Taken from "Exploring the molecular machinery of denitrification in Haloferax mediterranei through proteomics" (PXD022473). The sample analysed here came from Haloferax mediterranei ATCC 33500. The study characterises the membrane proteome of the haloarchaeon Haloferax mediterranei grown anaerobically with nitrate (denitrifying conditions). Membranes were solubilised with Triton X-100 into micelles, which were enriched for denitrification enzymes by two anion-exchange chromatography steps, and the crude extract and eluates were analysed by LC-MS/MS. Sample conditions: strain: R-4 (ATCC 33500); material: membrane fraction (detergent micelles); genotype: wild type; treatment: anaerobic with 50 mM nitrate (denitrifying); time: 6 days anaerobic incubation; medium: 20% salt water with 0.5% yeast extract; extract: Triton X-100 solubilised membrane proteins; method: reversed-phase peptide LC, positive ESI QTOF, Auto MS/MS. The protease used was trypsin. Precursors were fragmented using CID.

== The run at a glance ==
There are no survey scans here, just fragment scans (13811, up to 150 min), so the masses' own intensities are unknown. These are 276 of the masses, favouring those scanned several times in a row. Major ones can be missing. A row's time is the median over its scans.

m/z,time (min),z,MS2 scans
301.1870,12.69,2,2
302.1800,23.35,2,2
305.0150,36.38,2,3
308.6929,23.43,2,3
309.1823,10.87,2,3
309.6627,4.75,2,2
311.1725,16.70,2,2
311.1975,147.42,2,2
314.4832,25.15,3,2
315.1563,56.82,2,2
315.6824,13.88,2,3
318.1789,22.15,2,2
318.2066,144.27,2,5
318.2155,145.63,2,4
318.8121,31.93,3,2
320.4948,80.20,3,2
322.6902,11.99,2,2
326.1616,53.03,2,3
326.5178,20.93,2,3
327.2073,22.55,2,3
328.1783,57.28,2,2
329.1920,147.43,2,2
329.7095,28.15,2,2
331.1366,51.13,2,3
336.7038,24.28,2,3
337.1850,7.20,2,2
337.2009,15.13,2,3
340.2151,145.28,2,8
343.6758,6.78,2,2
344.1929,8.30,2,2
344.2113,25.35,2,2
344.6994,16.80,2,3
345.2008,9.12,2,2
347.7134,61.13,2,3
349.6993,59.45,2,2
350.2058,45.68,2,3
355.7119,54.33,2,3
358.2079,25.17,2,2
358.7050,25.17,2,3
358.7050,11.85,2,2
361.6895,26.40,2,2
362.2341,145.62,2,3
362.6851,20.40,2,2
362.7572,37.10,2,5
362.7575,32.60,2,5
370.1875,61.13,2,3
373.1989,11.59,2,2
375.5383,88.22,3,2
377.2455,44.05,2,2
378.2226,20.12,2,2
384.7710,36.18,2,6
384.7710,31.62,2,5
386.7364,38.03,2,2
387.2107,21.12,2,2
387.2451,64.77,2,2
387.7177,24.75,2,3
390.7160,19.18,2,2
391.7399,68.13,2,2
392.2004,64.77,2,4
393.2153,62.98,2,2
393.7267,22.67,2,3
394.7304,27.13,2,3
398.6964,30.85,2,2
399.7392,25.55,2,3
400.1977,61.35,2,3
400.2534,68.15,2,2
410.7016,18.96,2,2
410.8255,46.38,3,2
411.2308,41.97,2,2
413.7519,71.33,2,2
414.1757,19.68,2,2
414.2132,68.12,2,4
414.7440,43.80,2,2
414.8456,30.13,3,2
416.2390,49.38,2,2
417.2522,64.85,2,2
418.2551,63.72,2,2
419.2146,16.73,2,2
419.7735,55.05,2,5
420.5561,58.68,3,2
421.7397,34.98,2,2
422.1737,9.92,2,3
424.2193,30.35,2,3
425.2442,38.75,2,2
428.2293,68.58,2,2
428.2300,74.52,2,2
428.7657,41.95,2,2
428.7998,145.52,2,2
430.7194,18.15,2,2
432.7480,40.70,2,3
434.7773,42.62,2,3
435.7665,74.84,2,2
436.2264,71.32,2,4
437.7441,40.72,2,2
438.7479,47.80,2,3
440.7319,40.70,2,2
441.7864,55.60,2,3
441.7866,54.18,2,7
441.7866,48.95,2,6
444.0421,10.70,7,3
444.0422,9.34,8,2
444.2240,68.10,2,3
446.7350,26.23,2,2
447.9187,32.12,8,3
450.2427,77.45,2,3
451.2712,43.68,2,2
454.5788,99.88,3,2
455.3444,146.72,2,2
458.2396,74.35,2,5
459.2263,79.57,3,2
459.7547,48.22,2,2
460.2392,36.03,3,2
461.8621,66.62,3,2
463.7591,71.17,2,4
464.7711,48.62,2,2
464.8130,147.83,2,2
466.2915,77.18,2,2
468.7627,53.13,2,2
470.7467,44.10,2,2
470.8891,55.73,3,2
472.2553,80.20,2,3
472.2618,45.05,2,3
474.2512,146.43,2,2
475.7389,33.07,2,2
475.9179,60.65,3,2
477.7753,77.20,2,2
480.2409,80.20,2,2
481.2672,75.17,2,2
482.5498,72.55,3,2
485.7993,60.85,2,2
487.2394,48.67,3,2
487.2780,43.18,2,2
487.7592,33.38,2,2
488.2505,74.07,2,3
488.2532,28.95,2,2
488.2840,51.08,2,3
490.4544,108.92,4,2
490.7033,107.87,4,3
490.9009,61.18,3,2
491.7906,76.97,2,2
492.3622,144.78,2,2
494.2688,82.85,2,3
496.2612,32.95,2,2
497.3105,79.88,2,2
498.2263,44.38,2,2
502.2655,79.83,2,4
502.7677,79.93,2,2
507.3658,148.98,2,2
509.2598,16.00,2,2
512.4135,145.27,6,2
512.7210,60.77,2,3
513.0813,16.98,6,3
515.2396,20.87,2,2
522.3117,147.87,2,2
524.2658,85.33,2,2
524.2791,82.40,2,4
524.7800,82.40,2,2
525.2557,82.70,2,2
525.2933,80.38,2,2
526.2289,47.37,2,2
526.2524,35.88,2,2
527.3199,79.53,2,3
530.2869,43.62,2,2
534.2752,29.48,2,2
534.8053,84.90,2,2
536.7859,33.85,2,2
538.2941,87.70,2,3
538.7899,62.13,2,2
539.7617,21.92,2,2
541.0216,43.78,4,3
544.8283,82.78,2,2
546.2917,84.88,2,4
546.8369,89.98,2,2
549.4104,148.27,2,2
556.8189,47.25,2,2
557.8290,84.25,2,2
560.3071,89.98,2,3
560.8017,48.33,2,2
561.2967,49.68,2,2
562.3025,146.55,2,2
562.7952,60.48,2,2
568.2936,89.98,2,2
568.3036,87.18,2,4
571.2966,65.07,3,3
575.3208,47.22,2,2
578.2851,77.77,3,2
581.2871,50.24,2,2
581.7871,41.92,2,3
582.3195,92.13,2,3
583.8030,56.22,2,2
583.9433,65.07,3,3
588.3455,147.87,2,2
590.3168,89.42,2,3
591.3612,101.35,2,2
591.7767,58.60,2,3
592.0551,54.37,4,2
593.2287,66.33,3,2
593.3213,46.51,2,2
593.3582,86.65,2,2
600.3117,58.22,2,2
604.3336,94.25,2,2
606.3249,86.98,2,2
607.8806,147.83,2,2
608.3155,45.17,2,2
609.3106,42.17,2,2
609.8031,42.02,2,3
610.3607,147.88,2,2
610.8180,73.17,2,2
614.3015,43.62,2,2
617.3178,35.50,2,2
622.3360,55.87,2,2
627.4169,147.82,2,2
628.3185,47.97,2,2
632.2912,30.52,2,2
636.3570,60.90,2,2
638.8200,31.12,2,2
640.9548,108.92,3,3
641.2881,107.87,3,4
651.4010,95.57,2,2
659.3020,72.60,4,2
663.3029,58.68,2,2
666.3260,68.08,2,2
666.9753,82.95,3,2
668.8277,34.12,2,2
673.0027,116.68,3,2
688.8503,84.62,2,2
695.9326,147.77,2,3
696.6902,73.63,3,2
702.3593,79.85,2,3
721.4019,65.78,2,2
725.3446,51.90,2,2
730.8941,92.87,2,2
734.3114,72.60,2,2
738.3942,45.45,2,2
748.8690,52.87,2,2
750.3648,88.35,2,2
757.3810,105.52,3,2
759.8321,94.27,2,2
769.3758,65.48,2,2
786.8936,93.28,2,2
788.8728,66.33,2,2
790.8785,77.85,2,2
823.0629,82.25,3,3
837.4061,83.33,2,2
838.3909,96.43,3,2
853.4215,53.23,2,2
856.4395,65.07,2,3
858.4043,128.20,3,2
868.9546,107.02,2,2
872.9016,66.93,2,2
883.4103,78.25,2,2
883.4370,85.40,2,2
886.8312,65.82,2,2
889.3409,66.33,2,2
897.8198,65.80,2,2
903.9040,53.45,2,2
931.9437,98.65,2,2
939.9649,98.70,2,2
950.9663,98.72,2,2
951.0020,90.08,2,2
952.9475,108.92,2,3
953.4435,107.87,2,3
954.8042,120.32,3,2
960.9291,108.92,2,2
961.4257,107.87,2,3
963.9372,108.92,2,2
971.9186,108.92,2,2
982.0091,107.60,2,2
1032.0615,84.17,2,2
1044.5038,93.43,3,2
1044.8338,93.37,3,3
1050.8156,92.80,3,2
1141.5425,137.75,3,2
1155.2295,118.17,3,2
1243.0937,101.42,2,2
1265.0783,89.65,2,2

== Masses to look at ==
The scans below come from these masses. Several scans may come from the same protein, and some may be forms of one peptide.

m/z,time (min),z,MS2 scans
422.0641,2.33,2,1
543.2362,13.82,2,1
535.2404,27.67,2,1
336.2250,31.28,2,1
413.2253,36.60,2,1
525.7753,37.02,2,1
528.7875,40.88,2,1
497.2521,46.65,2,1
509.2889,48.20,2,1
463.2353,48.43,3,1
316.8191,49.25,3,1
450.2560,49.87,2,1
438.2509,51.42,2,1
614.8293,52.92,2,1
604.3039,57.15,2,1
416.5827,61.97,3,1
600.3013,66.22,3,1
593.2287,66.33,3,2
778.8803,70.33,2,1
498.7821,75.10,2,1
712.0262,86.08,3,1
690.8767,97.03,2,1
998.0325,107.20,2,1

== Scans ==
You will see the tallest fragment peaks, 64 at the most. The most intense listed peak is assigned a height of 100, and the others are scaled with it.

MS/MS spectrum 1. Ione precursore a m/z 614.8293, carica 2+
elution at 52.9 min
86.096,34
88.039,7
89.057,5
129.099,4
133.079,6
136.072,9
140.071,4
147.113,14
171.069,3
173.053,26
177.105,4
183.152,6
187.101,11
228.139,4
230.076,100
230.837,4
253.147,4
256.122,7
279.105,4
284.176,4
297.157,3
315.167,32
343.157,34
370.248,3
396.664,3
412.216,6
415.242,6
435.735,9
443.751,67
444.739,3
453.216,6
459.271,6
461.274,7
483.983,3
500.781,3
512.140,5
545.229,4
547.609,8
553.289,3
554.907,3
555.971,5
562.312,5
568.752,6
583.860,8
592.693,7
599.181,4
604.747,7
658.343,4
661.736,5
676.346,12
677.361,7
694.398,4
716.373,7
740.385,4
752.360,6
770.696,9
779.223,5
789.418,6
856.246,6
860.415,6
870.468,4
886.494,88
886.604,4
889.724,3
Peak annotations: L/I immonium (86.096), a1 (88.039), y1 (147.113), b2 (173.053), b3 (230.076), a4 (315.167), b4 (343.157), y9^2 (443.751), y5 (461.274), b6 (553.289), y6 (562.312), y7-H2O (658.343), y7 (676.346), y9 (886.494)
Possible sequences: {"DGGLPINTSGGLK": "99%"}
Protein: 3-ketoacyl-CoA thiolase (bktBa, I3RA72)

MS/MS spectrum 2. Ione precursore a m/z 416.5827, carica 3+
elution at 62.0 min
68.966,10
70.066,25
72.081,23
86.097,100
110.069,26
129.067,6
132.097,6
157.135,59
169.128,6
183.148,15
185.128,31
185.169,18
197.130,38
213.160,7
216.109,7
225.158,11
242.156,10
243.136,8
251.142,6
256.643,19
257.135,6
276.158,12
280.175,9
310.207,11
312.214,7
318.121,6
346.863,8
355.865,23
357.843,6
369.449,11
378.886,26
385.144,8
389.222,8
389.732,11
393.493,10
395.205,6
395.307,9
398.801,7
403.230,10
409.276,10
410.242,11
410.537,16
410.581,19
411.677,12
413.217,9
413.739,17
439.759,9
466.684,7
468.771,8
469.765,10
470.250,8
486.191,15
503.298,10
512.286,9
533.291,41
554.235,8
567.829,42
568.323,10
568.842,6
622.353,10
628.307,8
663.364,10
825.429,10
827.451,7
Peak annotations: P immonium (70.066), V immonium (72.081), L/I immonium (86.097), H immonium (110.069), a2 (183.148), y4^2 (256.643), y2 (276.158), b3 (310.207), y10^3 (378.886), y3-H2O (395.205), precursor-H2O^3 (410.581), y3 (413.217), y8^2 (469.765), y4 (512.286), y10^2 (567.829)
Possible sequences: {"LPVLVVDVHEK": "95%"}
Protein: Universal stress protein (usp22, I3R9Q8)

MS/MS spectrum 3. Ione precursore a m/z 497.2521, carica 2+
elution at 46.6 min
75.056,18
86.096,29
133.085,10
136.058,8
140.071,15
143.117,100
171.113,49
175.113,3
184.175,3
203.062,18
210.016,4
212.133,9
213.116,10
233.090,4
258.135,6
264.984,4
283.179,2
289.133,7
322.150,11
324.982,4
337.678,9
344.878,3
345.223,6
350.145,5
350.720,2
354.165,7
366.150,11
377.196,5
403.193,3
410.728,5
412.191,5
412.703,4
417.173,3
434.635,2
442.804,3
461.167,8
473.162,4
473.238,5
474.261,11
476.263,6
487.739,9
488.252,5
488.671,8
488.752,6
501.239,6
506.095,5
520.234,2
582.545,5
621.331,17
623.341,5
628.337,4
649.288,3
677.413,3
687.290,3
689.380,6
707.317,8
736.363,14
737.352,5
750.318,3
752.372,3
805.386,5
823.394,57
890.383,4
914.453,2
Peak annotations: L/I immonium (86.096), a2 (143.117), b2 (171.113), y3 (345.223), y7-H2O^2 (403.193), y4 (474.261), precursor-H2O^2 (488.252), precursor-H2O^2 iso1 (488.752), b5 (520.234), y5 (621.331), b6 (649.288), y6 (736.363), y7-H2O (805.386), y7 (823.394)
Possible sequences: {"GISDFEAVR": "99%"}
Protein: Tat pathway signal protein (HFX_1249, I3R402)

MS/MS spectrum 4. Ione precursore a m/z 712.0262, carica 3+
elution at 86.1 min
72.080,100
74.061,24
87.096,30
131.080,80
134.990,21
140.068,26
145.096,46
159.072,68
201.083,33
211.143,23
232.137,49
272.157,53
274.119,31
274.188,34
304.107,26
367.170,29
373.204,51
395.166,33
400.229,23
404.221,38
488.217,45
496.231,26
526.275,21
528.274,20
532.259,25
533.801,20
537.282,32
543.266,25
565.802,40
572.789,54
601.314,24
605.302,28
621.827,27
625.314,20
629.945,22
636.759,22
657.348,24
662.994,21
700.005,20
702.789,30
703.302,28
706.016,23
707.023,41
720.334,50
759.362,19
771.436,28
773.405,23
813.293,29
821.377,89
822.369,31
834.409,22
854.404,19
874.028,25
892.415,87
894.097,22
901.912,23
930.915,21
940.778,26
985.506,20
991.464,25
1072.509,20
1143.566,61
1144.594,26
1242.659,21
Peak annotations: V immonium (72.080), T immonium (74.061), a2 (131.080), y2 (232.137), b3 (272.157), b4 (373.204), y4 (404.221), b6 (601.314), y6 (605.302), y7-NH3 (703.302), precursor-H2O^3 (706.016), y7 (720.334), b8 (771.436), y8 (821.377), y9 (892.415), y10 (991.464), b13 (1242.659)
Possible sequences: {"SALTDLGLTAEAVATDSNATGR": "99%"}
Protein: Uncharacterized protein (C439_11443, M0ISW9)

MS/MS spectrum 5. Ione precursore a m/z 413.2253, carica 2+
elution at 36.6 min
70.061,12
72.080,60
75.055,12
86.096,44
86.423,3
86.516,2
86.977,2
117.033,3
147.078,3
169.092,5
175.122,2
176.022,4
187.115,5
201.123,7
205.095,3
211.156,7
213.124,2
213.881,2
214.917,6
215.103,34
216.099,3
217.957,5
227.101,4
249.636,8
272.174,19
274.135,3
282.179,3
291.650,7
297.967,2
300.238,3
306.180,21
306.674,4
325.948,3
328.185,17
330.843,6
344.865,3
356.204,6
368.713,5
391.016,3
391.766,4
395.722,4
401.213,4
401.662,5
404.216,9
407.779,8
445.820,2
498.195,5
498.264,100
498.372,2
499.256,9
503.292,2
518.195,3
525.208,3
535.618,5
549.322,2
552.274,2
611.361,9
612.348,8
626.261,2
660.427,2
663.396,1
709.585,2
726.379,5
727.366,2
Peak annotations: V immonium (72.080), L/I immonium (86.096), y1 (175.122), b2 (215.103), PE internal (227.101), y4^2 (249.636), y2 (272.174), y5^2 (306.180), b3 (328.185), y3 (401.213), precursor-H2O^2 (404.216), y4 (498.264), y5 (611.361), y6 (726.379)
Possible sequences: {"VDLPEPR": "99%"}
Protein: Tat pathway signal protein (HFX_1249, I3R402)

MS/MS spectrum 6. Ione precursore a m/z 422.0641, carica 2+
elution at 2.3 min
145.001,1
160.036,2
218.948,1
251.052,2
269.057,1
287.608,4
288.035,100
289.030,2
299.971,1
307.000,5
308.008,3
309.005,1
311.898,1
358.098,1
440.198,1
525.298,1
Peak annotations: nothing assigned
Possible sequences: unassigned

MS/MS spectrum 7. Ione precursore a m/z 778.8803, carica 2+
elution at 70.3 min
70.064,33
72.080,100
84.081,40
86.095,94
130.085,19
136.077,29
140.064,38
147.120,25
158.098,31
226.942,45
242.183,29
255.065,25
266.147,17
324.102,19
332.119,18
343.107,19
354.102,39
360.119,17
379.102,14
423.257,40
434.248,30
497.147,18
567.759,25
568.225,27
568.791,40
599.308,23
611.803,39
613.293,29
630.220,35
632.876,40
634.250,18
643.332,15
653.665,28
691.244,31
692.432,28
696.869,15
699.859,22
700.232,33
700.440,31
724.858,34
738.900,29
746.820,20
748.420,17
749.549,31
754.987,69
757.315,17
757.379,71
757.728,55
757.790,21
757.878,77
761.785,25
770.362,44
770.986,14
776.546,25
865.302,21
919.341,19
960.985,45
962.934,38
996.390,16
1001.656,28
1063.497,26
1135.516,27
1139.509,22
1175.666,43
Peak annotations: nothing assigned
Possible sequences: unassigned

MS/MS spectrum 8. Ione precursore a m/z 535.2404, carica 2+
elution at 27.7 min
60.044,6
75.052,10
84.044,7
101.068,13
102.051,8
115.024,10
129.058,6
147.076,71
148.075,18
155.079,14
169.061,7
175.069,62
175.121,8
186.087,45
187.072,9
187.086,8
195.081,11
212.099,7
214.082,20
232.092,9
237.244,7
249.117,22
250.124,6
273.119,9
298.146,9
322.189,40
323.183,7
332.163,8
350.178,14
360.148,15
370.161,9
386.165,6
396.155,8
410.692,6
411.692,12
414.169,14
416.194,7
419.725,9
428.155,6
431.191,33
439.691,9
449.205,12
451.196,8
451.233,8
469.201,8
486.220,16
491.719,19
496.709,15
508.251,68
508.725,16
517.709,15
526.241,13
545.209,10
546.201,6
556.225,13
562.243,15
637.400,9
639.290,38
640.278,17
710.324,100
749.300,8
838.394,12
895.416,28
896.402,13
Peak annotations: a1 (60.044), E-H2O immonium (84.044), a2 (147.076), GE-H2O internal (169.061), b2 (175.069), y1 (175.121), GQ internal (186.087), GE internal (187.072), b3-H2O (214.082), b3 (232.092), SGQ internal (273.119), y2 (322.189), b4 (360.148), y7-H2O^2 (410.692), b5-NH3 (414.169), b5 (431.191), y8-NH3^2 (439.691), y3 (451.233), y9^2 (491.719), y4 (508.251), precursor-H2O^2 (526.241), b6-NH3 (545.209), y5 (639.290), y6 (710.324), y7 (838.394), y8 (895.416)
Possible sequences: {"SSGQAMGEFR": "99%"}
Protein: Sec-independent protein translocase protein TatA (tatA, I3R3D3)

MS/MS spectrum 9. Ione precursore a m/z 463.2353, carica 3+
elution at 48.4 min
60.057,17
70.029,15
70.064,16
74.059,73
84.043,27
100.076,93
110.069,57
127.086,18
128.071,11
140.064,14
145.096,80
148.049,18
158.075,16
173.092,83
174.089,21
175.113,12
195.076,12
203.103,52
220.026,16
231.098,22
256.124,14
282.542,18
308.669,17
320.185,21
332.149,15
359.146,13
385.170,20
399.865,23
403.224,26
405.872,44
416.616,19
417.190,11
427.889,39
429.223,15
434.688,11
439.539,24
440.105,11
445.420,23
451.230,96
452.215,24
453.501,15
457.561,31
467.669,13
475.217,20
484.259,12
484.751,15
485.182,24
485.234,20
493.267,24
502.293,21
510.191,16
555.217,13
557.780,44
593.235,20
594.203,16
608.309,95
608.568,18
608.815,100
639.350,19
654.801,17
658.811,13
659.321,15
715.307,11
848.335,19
Peak annotations: T immonium (74.059), E-H2O immonium (84.043), H immonium (110.069), a2 (145.096), b2 (173.092), b3-H2O (256.124), y5^2 (320.185), b4-H2O (385.170), y3 (403.224), y10^3 (405.872), precursor-NH3^3 (457.561), y8-H2O^2 (484.259), y8-NH3^2 (484.751), y8^2 (493.267), y4 (502.293), y9^2 (557.780), y10^2 (608.309), y10^2 iso1 (608.815), y5 (639.350)
Possible sequences: {"ATTEQAFHVLDR": "99%"}
Protein: Tat pathway signal protein (HFX_1249, I3R402)

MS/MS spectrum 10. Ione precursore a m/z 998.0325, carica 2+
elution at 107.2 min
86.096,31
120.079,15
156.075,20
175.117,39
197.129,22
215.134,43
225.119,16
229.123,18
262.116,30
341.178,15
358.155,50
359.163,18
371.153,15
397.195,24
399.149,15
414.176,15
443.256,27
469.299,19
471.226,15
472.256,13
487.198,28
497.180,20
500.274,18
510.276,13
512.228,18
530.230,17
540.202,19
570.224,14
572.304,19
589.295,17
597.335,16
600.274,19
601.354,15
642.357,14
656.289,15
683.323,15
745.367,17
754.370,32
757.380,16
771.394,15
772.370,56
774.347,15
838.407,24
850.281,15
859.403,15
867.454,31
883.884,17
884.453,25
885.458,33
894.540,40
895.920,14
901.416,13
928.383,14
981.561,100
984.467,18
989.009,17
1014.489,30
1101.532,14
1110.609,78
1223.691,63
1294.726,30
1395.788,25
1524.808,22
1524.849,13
Peak annotations: L/I immonium (86.096), y1 (175.117), a2 (215.134), b2-H2O (225.119), b3 (358.155), y4 (500.274), b5 (600.274), b6-H2O (683.323), b7-H2O (754.370), b7 (772.370), b8-H2O (867.454), b8 (885.458), y8 (894.540), y9 (981.561), precursor-H2O^2 (989.009), b9 (1014.489), b10 (1101.532), y10 (1110.609), y11 (1223.691), y12 (1294.726), y13 (1395.788), y14 (1524.808)
Possible sequences: {"EIDIETALESPIIADPLR": "99%"}
Protein: 3-ketoacyl-CoA thiolase (bktBa, I3RA72)

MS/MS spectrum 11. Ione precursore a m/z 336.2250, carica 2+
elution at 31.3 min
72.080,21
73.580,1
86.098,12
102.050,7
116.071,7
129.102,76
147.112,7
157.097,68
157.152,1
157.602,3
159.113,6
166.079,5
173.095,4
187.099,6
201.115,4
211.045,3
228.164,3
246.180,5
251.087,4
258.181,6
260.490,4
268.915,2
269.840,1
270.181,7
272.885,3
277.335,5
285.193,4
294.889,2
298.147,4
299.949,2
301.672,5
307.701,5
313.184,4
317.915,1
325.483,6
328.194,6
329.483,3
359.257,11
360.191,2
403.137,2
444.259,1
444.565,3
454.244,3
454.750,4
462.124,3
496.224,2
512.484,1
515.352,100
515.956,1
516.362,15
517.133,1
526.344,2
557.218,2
Peak annotations: V immonium (72.080), L/I immonium (86.098), a2 (129.102), y1 (147.112), b2 (157.097), y2 (246.180), y5^2 (258.181), GVI internal (270.181), a4 (285.193), b4 (313.184), y3 (359.257), y5 (515.352)
Possible sequences: {"GVGVIVK": "65%"}
Protein: Uncharacterized protein (C439_11443, M0ISW9), if the peptide is right

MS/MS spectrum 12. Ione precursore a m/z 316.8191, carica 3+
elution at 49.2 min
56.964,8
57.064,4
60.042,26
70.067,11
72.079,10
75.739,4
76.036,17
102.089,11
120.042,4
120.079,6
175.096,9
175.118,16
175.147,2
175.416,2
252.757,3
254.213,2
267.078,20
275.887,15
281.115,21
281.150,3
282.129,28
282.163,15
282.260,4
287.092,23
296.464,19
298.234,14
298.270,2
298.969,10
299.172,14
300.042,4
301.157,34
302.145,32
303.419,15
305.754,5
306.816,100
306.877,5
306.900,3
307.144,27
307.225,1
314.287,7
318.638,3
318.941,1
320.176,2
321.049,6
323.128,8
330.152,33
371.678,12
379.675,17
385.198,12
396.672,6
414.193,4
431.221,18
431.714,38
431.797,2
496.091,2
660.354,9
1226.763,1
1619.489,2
Peak annotations: nothing assigned
Possible sequences: no confident match

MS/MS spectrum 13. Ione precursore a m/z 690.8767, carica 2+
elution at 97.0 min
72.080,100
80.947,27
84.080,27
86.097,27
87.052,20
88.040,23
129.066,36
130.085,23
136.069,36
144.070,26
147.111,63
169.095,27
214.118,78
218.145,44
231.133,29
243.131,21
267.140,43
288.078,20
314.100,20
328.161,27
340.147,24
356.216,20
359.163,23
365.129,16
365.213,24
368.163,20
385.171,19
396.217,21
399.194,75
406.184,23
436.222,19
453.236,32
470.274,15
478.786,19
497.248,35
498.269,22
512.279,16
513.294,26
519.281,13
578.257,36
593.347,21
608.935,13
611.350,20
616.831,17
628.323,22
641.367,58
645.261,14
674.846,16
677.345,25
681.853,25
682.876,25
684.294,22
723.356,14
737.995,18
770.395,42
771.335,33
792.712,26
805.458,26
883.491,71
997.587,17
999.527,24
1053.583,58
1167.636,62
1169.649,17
Peak annotations: V immonium (72.080), K-NH3 immonium (84.080), L/I immonium (86.097), y1-NH3 (130.085), y1 (147.111), b2 (214.118), b3 (328.161), ILE internal (356.216), y3 (365.213), b4-NH3 (368.163), a5 (470.274), b5 (498.269), ILEY internal (519.281), b6-H2O (593.347), b6 (611.350), y5 (641.367), b7-NH3 (723.356), y6 (770.395), y7 (883.491), b9-NH3 (999.527), y9 (1053.583), y10 (1167.636)
Possible sequences: {"VNNGILEYIFAK": "99%"}
Protein: Tat pathway signal protein (HFX_1249, I3R402)

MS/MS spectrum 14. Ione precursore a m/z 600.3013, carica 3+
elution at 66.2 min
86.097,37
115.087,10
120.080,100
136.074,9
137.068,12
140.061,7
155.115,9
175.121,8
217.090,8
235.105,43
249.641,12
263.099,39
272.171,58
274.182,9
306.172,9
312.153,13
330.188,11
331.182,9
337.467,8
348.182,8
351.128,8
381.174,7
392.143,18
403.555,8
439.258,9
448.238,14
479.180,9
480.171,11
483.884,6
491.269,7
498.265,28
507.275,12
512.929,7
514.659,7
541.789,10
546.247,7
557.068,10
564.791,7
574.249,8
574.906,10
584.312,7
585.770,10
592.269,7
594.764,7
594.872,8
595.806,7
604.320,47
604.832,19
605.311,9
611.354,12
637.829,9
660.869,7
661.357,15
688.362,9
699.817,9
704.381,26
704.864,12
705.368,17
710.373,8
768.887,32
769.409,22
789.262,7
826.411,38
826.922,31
Relative to scan 5, this peptide measures about 973.45 Da heavier. Shared peaks include scan 5's y1, y2, y4, y4^2 and y5.
Peak annotations: L/I immonium (86.097), F immonium (120.080), y1 (175.121), a2 (235.105), y4^2 (249.641), b2 (263.099), y2 (272.171), b3 (392.143), b4 (479.180), y8^2 (491.269), y4 (498.265), b5-H2O (574.249), b10-H2O^2 (585.770), b5 (592.269), y10-NH3^2 (595.806), y10^2 (604.320), y5 (611.354), y11^2 (660.869), y12^2 (704.381), y14^2 (826.411)
Possible sequences: {"FDESLPERVDLPEPR": "99%"}
Protein: Tat pathway signal protein (HFX_1249, I3R402)

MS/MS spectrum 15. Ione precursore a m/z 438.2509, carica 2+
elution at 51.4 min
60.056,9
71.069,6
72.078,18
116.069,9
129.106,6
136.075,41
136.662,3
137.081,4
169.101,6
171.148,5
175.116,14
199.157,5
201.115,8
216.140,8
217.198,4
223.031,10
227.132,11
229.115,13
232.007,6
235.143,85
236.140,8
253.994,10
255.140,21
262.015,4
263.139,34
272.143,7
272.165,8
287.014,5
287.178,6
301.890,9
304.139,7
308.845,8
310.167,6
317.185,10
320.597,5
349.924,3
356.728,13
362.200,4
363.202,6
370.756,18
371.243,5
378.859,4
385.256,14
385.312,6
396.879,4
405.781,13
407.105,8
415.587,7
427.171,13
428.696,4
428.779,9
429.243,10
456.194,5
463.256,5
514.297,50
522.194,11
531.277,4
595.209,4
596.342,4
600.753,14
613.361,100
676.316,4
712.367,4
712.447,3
Peak annotations: V immonium (72.078), Y immonium (136.075), y1 (175.116), a2 (235.143), b2 (263.139), y6^2 (356.728), b3 (362.200), y3 (385.256), precursor-H2O^2 (429.243), y4 (514.297), y5-NH3 (596.342), y5 (613.361), y6 (712.447)
Possible sequences: {"YVVEIPR": "98%"}
Protein: Deoxyribonuclease (HFX_0728, I3R2J1)

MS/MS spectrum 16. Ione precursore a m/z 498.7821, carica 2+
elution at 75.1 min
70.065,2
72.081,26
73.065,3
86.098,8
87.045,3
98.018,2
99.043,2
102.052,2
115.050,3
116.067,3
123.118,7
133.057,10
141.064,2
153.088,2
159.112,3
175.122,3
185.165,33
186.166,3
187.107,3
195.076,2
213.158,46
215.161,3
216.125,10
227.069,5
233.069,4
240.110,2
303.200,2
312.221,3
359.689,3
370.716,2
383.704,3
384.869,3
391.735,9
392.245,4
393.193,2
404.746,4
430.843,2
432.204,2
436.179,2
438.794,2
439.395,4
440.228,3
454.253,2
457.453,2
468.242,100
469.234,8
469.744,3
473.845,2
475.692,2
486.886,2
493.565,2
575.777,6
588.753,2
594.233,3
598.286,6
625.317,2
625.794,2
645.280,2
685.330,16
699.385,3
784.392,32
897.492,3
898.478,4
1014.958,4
Peak annotations: V immonium (72.081), L/I immonium (86.098), y1 (175.122), a2 (185.165), b2 (213.158), y6-H2O^2 (383.704), y5 (685.330), y6 (784.392), y7 (897.492)
Possible sequences: {"VLVSEFFR": "85%"}
Protein: ABC transporter permease (rbsC2, I3R4M3)

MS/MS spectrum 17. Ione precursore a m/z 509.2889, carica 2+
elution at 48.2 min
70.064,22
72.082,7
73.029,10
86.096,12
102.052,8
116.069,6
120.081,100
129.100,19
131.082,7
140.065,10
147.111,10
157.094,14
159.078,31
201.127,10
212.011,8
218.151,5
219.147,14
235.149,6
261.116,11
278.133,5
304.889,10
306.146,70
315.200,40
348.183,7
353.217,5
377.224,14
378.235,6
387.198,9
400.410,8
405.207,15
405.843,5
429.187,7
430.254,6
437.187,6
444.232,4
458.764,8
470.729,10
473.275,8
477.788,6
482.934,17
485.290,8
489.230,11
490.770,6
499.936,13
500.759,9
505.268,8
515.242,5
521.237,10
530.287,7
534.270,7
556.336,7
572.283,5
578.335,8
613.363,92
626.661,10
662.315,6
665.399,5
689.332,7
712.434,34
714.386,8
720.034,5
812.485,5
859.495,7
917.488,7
Peak annotations: P immonium (70.064), V immonium (72.082), L/I immonium (86.096), F immonium (120.081), a2 (131.082), y1 (147.111), b2 (159.078), y2 (218.151), b3 (306.146), y3 (315.200), b4-H2O (387.198), b4 (405.207), y9^2 (430.254), b5-H2O (444.232), y10^2 (458.764), y6 (556.336), b7-H2O (572.283), y7 (613.363), y8 (712.434), y9 (859.495)
Possible sequences: {"TGFVGAGLPAK": "99%"}
Protein: Tat pathway signal protein (HFX_1249, I3R402)

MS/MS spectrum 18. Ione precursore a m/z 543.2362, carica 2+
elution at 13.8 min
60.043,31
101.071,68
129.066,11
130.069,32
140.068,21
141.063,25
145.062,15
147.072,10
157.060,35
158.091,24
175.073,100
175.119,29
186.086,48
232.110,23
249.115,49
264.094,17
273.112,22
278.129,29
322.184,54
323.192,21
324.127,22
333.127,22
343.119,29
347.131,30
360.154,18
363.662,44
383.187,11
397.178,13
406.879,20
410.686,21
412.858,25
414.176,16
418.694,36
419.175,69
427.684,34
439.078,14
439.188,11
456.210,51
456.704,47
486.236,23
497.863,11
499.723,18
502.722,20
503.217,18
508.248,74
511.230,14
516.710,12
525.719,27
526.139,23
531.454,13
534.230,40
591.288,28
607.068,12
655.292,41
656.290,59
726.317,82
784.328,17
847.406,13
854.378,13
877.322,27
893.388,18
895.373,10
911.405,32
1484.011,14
Against scan 8, the neutral mass is about 15.99 Da heavier. Recurring here: scan 8's b2, b4, y1, y2 and y4. Shifted by that mass, divided by the ion's charge: that scan's y5 to 655.292, y6 to 726.317, y7 to 854.378, y8 to 911.405, y9^2 to 499.723.
Peak annotations: Q immonium (101.071), SG internal (145.062), b2-H2O (157.060), y1-NH3 (158.091), b2 (175.073), y1 (175.119), GQ internal (186.086), y2 (322.184), b4-NH3 (343.119), b4 (360.154), y6^2 (363.662), y7-H2O^2 (418.694), y7-NH3^2 (419.175), y8^2 (456.210), y9^2 (499.723), y4 (508.248), precursor-H2O^2 (534.230), y5-CH4SO (591.288), y5 (655.292), y6 (726.317), y8-CH4SO (847.406), y7 (854.378), y8-H2O (893.388), y8 (911.405)
Possible sequences: {"SSGQAM(+15.99)GEFR": "99%"}
Protein: Sec-independent protein translocase protein TatA (tatA, I3R3D3)

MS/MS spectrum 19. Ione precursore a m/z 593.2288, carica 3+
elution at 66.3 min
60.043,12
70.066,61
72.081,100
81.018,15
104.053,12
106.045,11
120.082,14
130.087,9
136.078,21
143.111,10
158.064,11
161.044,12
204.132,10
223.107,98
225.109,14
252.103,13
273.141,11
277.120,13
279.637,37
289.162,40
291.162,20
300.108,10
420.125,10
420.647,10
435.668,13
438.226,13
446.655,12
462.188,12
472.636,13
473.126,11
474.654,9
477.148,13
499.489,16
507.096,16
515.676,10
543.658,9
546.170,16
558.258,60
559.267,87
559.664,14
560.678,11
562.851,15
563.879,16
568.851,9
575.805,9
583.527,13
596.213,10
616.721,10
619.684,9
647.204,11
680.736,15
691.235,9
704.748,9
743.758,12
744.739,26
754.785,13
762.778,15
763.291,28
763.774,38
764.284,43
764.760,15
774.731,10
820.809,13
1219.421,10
Peak annotations: nothing assigned
Possible sequences: none found

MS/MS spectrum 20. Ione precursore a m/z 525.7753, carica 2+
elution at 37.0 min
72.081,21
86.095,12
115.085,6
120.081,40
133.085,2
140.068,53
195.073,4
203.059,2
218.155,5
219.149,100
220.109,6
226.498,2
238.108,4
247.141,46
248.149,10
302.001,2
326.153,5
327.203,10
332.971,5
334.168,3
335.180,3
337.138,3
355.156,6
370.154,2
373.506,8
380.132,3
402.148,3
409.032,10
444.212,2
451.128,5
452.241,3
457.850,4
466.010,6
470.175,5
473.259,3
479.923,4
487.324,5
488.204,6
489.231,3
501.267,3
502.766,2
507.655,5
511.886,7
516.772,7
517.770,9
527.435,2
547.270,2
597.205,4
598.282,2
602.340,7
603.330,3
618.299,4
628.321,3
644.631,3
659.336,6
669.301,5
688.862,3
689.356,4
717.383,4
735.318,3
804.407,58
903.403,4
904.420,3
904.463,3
Peak annotations: V immonium (72.081), F immonium (120.081), a2 (219.149), b2 (247.141), y9^2 (452.241), y5 (487.324), precursor-H2O^2 (516.772), y6 (602.340), y7 (717.383), y8 (804.407)
Possible sequences: {"FVSDDVAVAK": "98%"}
Protein: SgcJ/EcaC family oxidoreductase (HFX_4069, I3R953)

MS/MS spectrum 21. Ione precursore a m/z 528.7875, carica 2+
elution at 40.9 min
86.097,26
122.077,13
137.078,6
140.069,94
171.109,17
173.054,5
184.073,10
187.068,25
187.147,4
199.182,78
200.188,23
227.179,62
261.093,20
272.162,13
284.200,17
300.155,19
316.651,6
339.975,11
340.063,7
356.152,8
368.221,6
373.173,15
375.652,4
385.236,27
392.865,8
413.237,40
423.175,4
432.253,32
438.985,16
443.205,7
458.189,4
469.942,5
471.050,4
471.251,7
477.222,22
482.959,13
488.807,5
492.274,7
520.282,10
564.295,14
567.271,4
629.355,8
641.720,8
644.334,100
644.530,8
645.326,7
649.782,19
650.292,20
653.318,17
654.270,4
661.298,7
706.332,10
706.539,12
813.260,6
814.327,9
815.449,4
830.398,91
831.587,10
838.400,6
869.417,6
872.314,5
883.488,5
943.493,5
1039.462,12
Peak annotations: L/I immonium (86.097), DG internal (173.054), a2 (199.182), a2 iso1 (200.188), b2 (227.179), b3 (284.200), LGE internal (300.155), DGSI internal (373.173), b4 (413.237), y4 (432.253), b5-H2O (492.274), precursor-NH3^2 (520.282), y6 (644.334), y8 (830.398), y9 (943.493)
Possible sequences: {"ILGEPDGSIR": "98%"}
Protein: SgcJ/EcaC family oxidoreductase (HFX_4069, I3R953)

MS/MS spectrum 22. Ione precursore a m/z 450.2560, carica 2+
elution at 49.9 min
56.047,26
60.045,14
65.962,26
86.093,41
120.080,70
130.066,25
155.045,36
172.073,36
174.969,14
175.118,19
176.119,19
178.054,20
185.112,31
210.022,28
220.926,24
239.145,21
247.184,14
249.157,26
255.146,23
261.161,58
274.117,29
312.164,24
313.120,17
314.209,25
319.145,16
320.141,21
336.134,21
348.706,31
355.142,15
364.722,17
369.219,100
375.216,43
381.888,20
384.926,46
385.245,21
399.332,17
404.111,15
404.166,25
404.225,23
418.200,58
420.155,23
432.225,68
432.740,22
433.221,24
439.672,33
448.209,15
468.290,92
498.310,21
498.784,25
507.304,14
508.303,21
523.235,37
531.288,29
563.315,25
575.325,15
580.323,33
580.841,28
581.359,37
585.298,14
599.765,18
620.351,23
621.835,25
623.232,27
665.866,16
Peak annotations: L/I immonium (86.093), F immonium (120.080), b2-NH3 (155.045), b2 (172.073), y1 (175.118), y2-NH3 (255.146), b3 (319.145), y6^2 (364.722), y3 (369.219), a4 (404.225), b4 (432.225), y4 (468.290), b5 (531.288)
Possible sequences: {"GNFLVPPR": "95%"}
Protein: Tat pathway signal protein (HFX_1249, I3R402)

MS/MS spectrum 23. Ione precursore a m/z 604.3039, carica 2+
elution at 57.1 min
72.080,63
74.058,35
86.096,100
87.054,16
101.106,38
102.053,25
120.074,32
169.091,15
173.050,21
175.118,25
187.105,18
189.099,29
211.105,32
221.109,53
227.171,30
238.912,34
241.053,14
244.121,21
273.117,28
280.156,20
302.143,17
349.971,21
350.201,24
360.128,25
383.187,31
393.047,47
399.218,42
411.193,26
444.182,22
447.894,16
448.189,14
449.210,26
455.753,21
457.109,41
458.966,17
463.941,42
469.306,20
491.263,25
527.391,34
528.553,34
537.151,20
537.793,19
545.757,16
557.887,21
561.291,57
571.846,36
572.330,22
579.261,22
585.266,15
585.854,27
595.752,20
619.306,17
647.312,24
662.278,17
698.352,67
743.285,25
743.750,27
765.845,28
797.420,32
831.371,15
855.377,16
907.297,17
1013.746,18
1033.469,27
Peak annotations: V immonium (72.080), L/I immonium (86.096), y1 (175.118), y2-NH3 (273.117), a4 (383.187), y7^2 (399.218), b4 (411.193), y8^2 (455.753), y5 (561.291), b6 (647.312), y6 (698.352), y7 (797.420), b10 (1033.469)
Possible sequences: {"(-17.03)-QDALVHLASDR": "95%"}
Protein: Tat pathway signal protein (HFX_1249, I3R402)

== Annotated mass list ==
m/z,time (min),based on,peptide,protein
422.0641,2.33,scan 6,unknown,-
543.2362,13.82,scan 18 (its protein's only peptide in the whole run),SSGQAM(+15.99)GEFR,tatA (rests on one peptide)
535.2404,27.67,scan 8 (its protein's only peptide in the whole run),SSGQAMGEFR,tatA (rests on one peptide)
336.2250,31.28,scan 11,GVGVIVK (uncertain),"Uncharacterized protein (M0ISW9), if the peptide is right"
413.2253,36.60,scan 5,VDLPEPR,Tat pathway signal protein (I3R402)
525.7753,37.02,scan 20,FVSDDVAVAK,SgcJ/EcaC family oxidoreductase (I3R953)
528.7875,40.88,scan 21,ILGEPDGSIR,SgcJ/EcaC family oxidoreductase (I3R953)
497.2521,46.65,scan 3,GISDFEAVR,Tat pathway signal protein (I3R402)
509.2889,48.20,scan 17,TGFVGAGLPAK,Tat pathway signal protein (I3R402)
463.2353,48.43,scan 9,ATTEQAFHVLDR,Tat pathway signal protein (I3R402)
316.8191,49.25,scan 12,unknown,-
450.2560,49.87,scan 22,GNFLVPPR,Tat pathway signal protein (I3R402)
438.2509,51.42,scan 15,YVVEIPR,Deoxyribonuclease (I3R2J1)
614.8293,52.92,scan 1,DGGLPINTSGGLK,bktBa
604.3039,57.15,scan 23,(-17.03)-QDALVHLASDR,Tat pathway signal protein (I3R402)
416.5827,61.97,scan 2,LPVLVVDVHEK,usp22
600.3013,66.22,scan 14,FDESLPERVDLPEPR,Tat pathway signal protein (I3R402)
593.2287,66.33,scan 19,unknown,-
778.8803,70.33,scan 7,unknown,-
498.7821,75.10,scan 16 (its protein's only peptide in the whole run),VLVSEFFR,rbsC2 (rests on one peptide)
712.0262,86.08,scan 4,SALTDLGLTAEAVATDSNATGR,Uncharacterized protein (M0ISW9)
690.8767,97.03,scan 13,VNNGILEYIFAK,Tat pathway signal protein (I3R402)
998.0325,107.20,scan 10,EIDIETALESPIIADPLR,bktBa

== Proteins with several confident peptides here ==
- Scans 1 and 10: 2 peptides of 3-ketoacyl-CoA thiolase (bktBa, I3RA72). These scans cover residues 184-201 and 315-327 of its 383 residues.
- Scans 3, 5, 9, 13, 14, 17, 22 and 23: 8 peptides of Tat pathway signal protein (HFX_1249, I3R402). These scans cover residues 90-101, 124-138, 151-161, 199-209, 368-376, 394-405 and 408-415 of its 432 residues.
- Scans 20 and 21: 2 peptides of SgcJ/EcaC family oxidoreductase (HFX_4069, I3R953). These scans cover residues 74-93 of its 145 residues.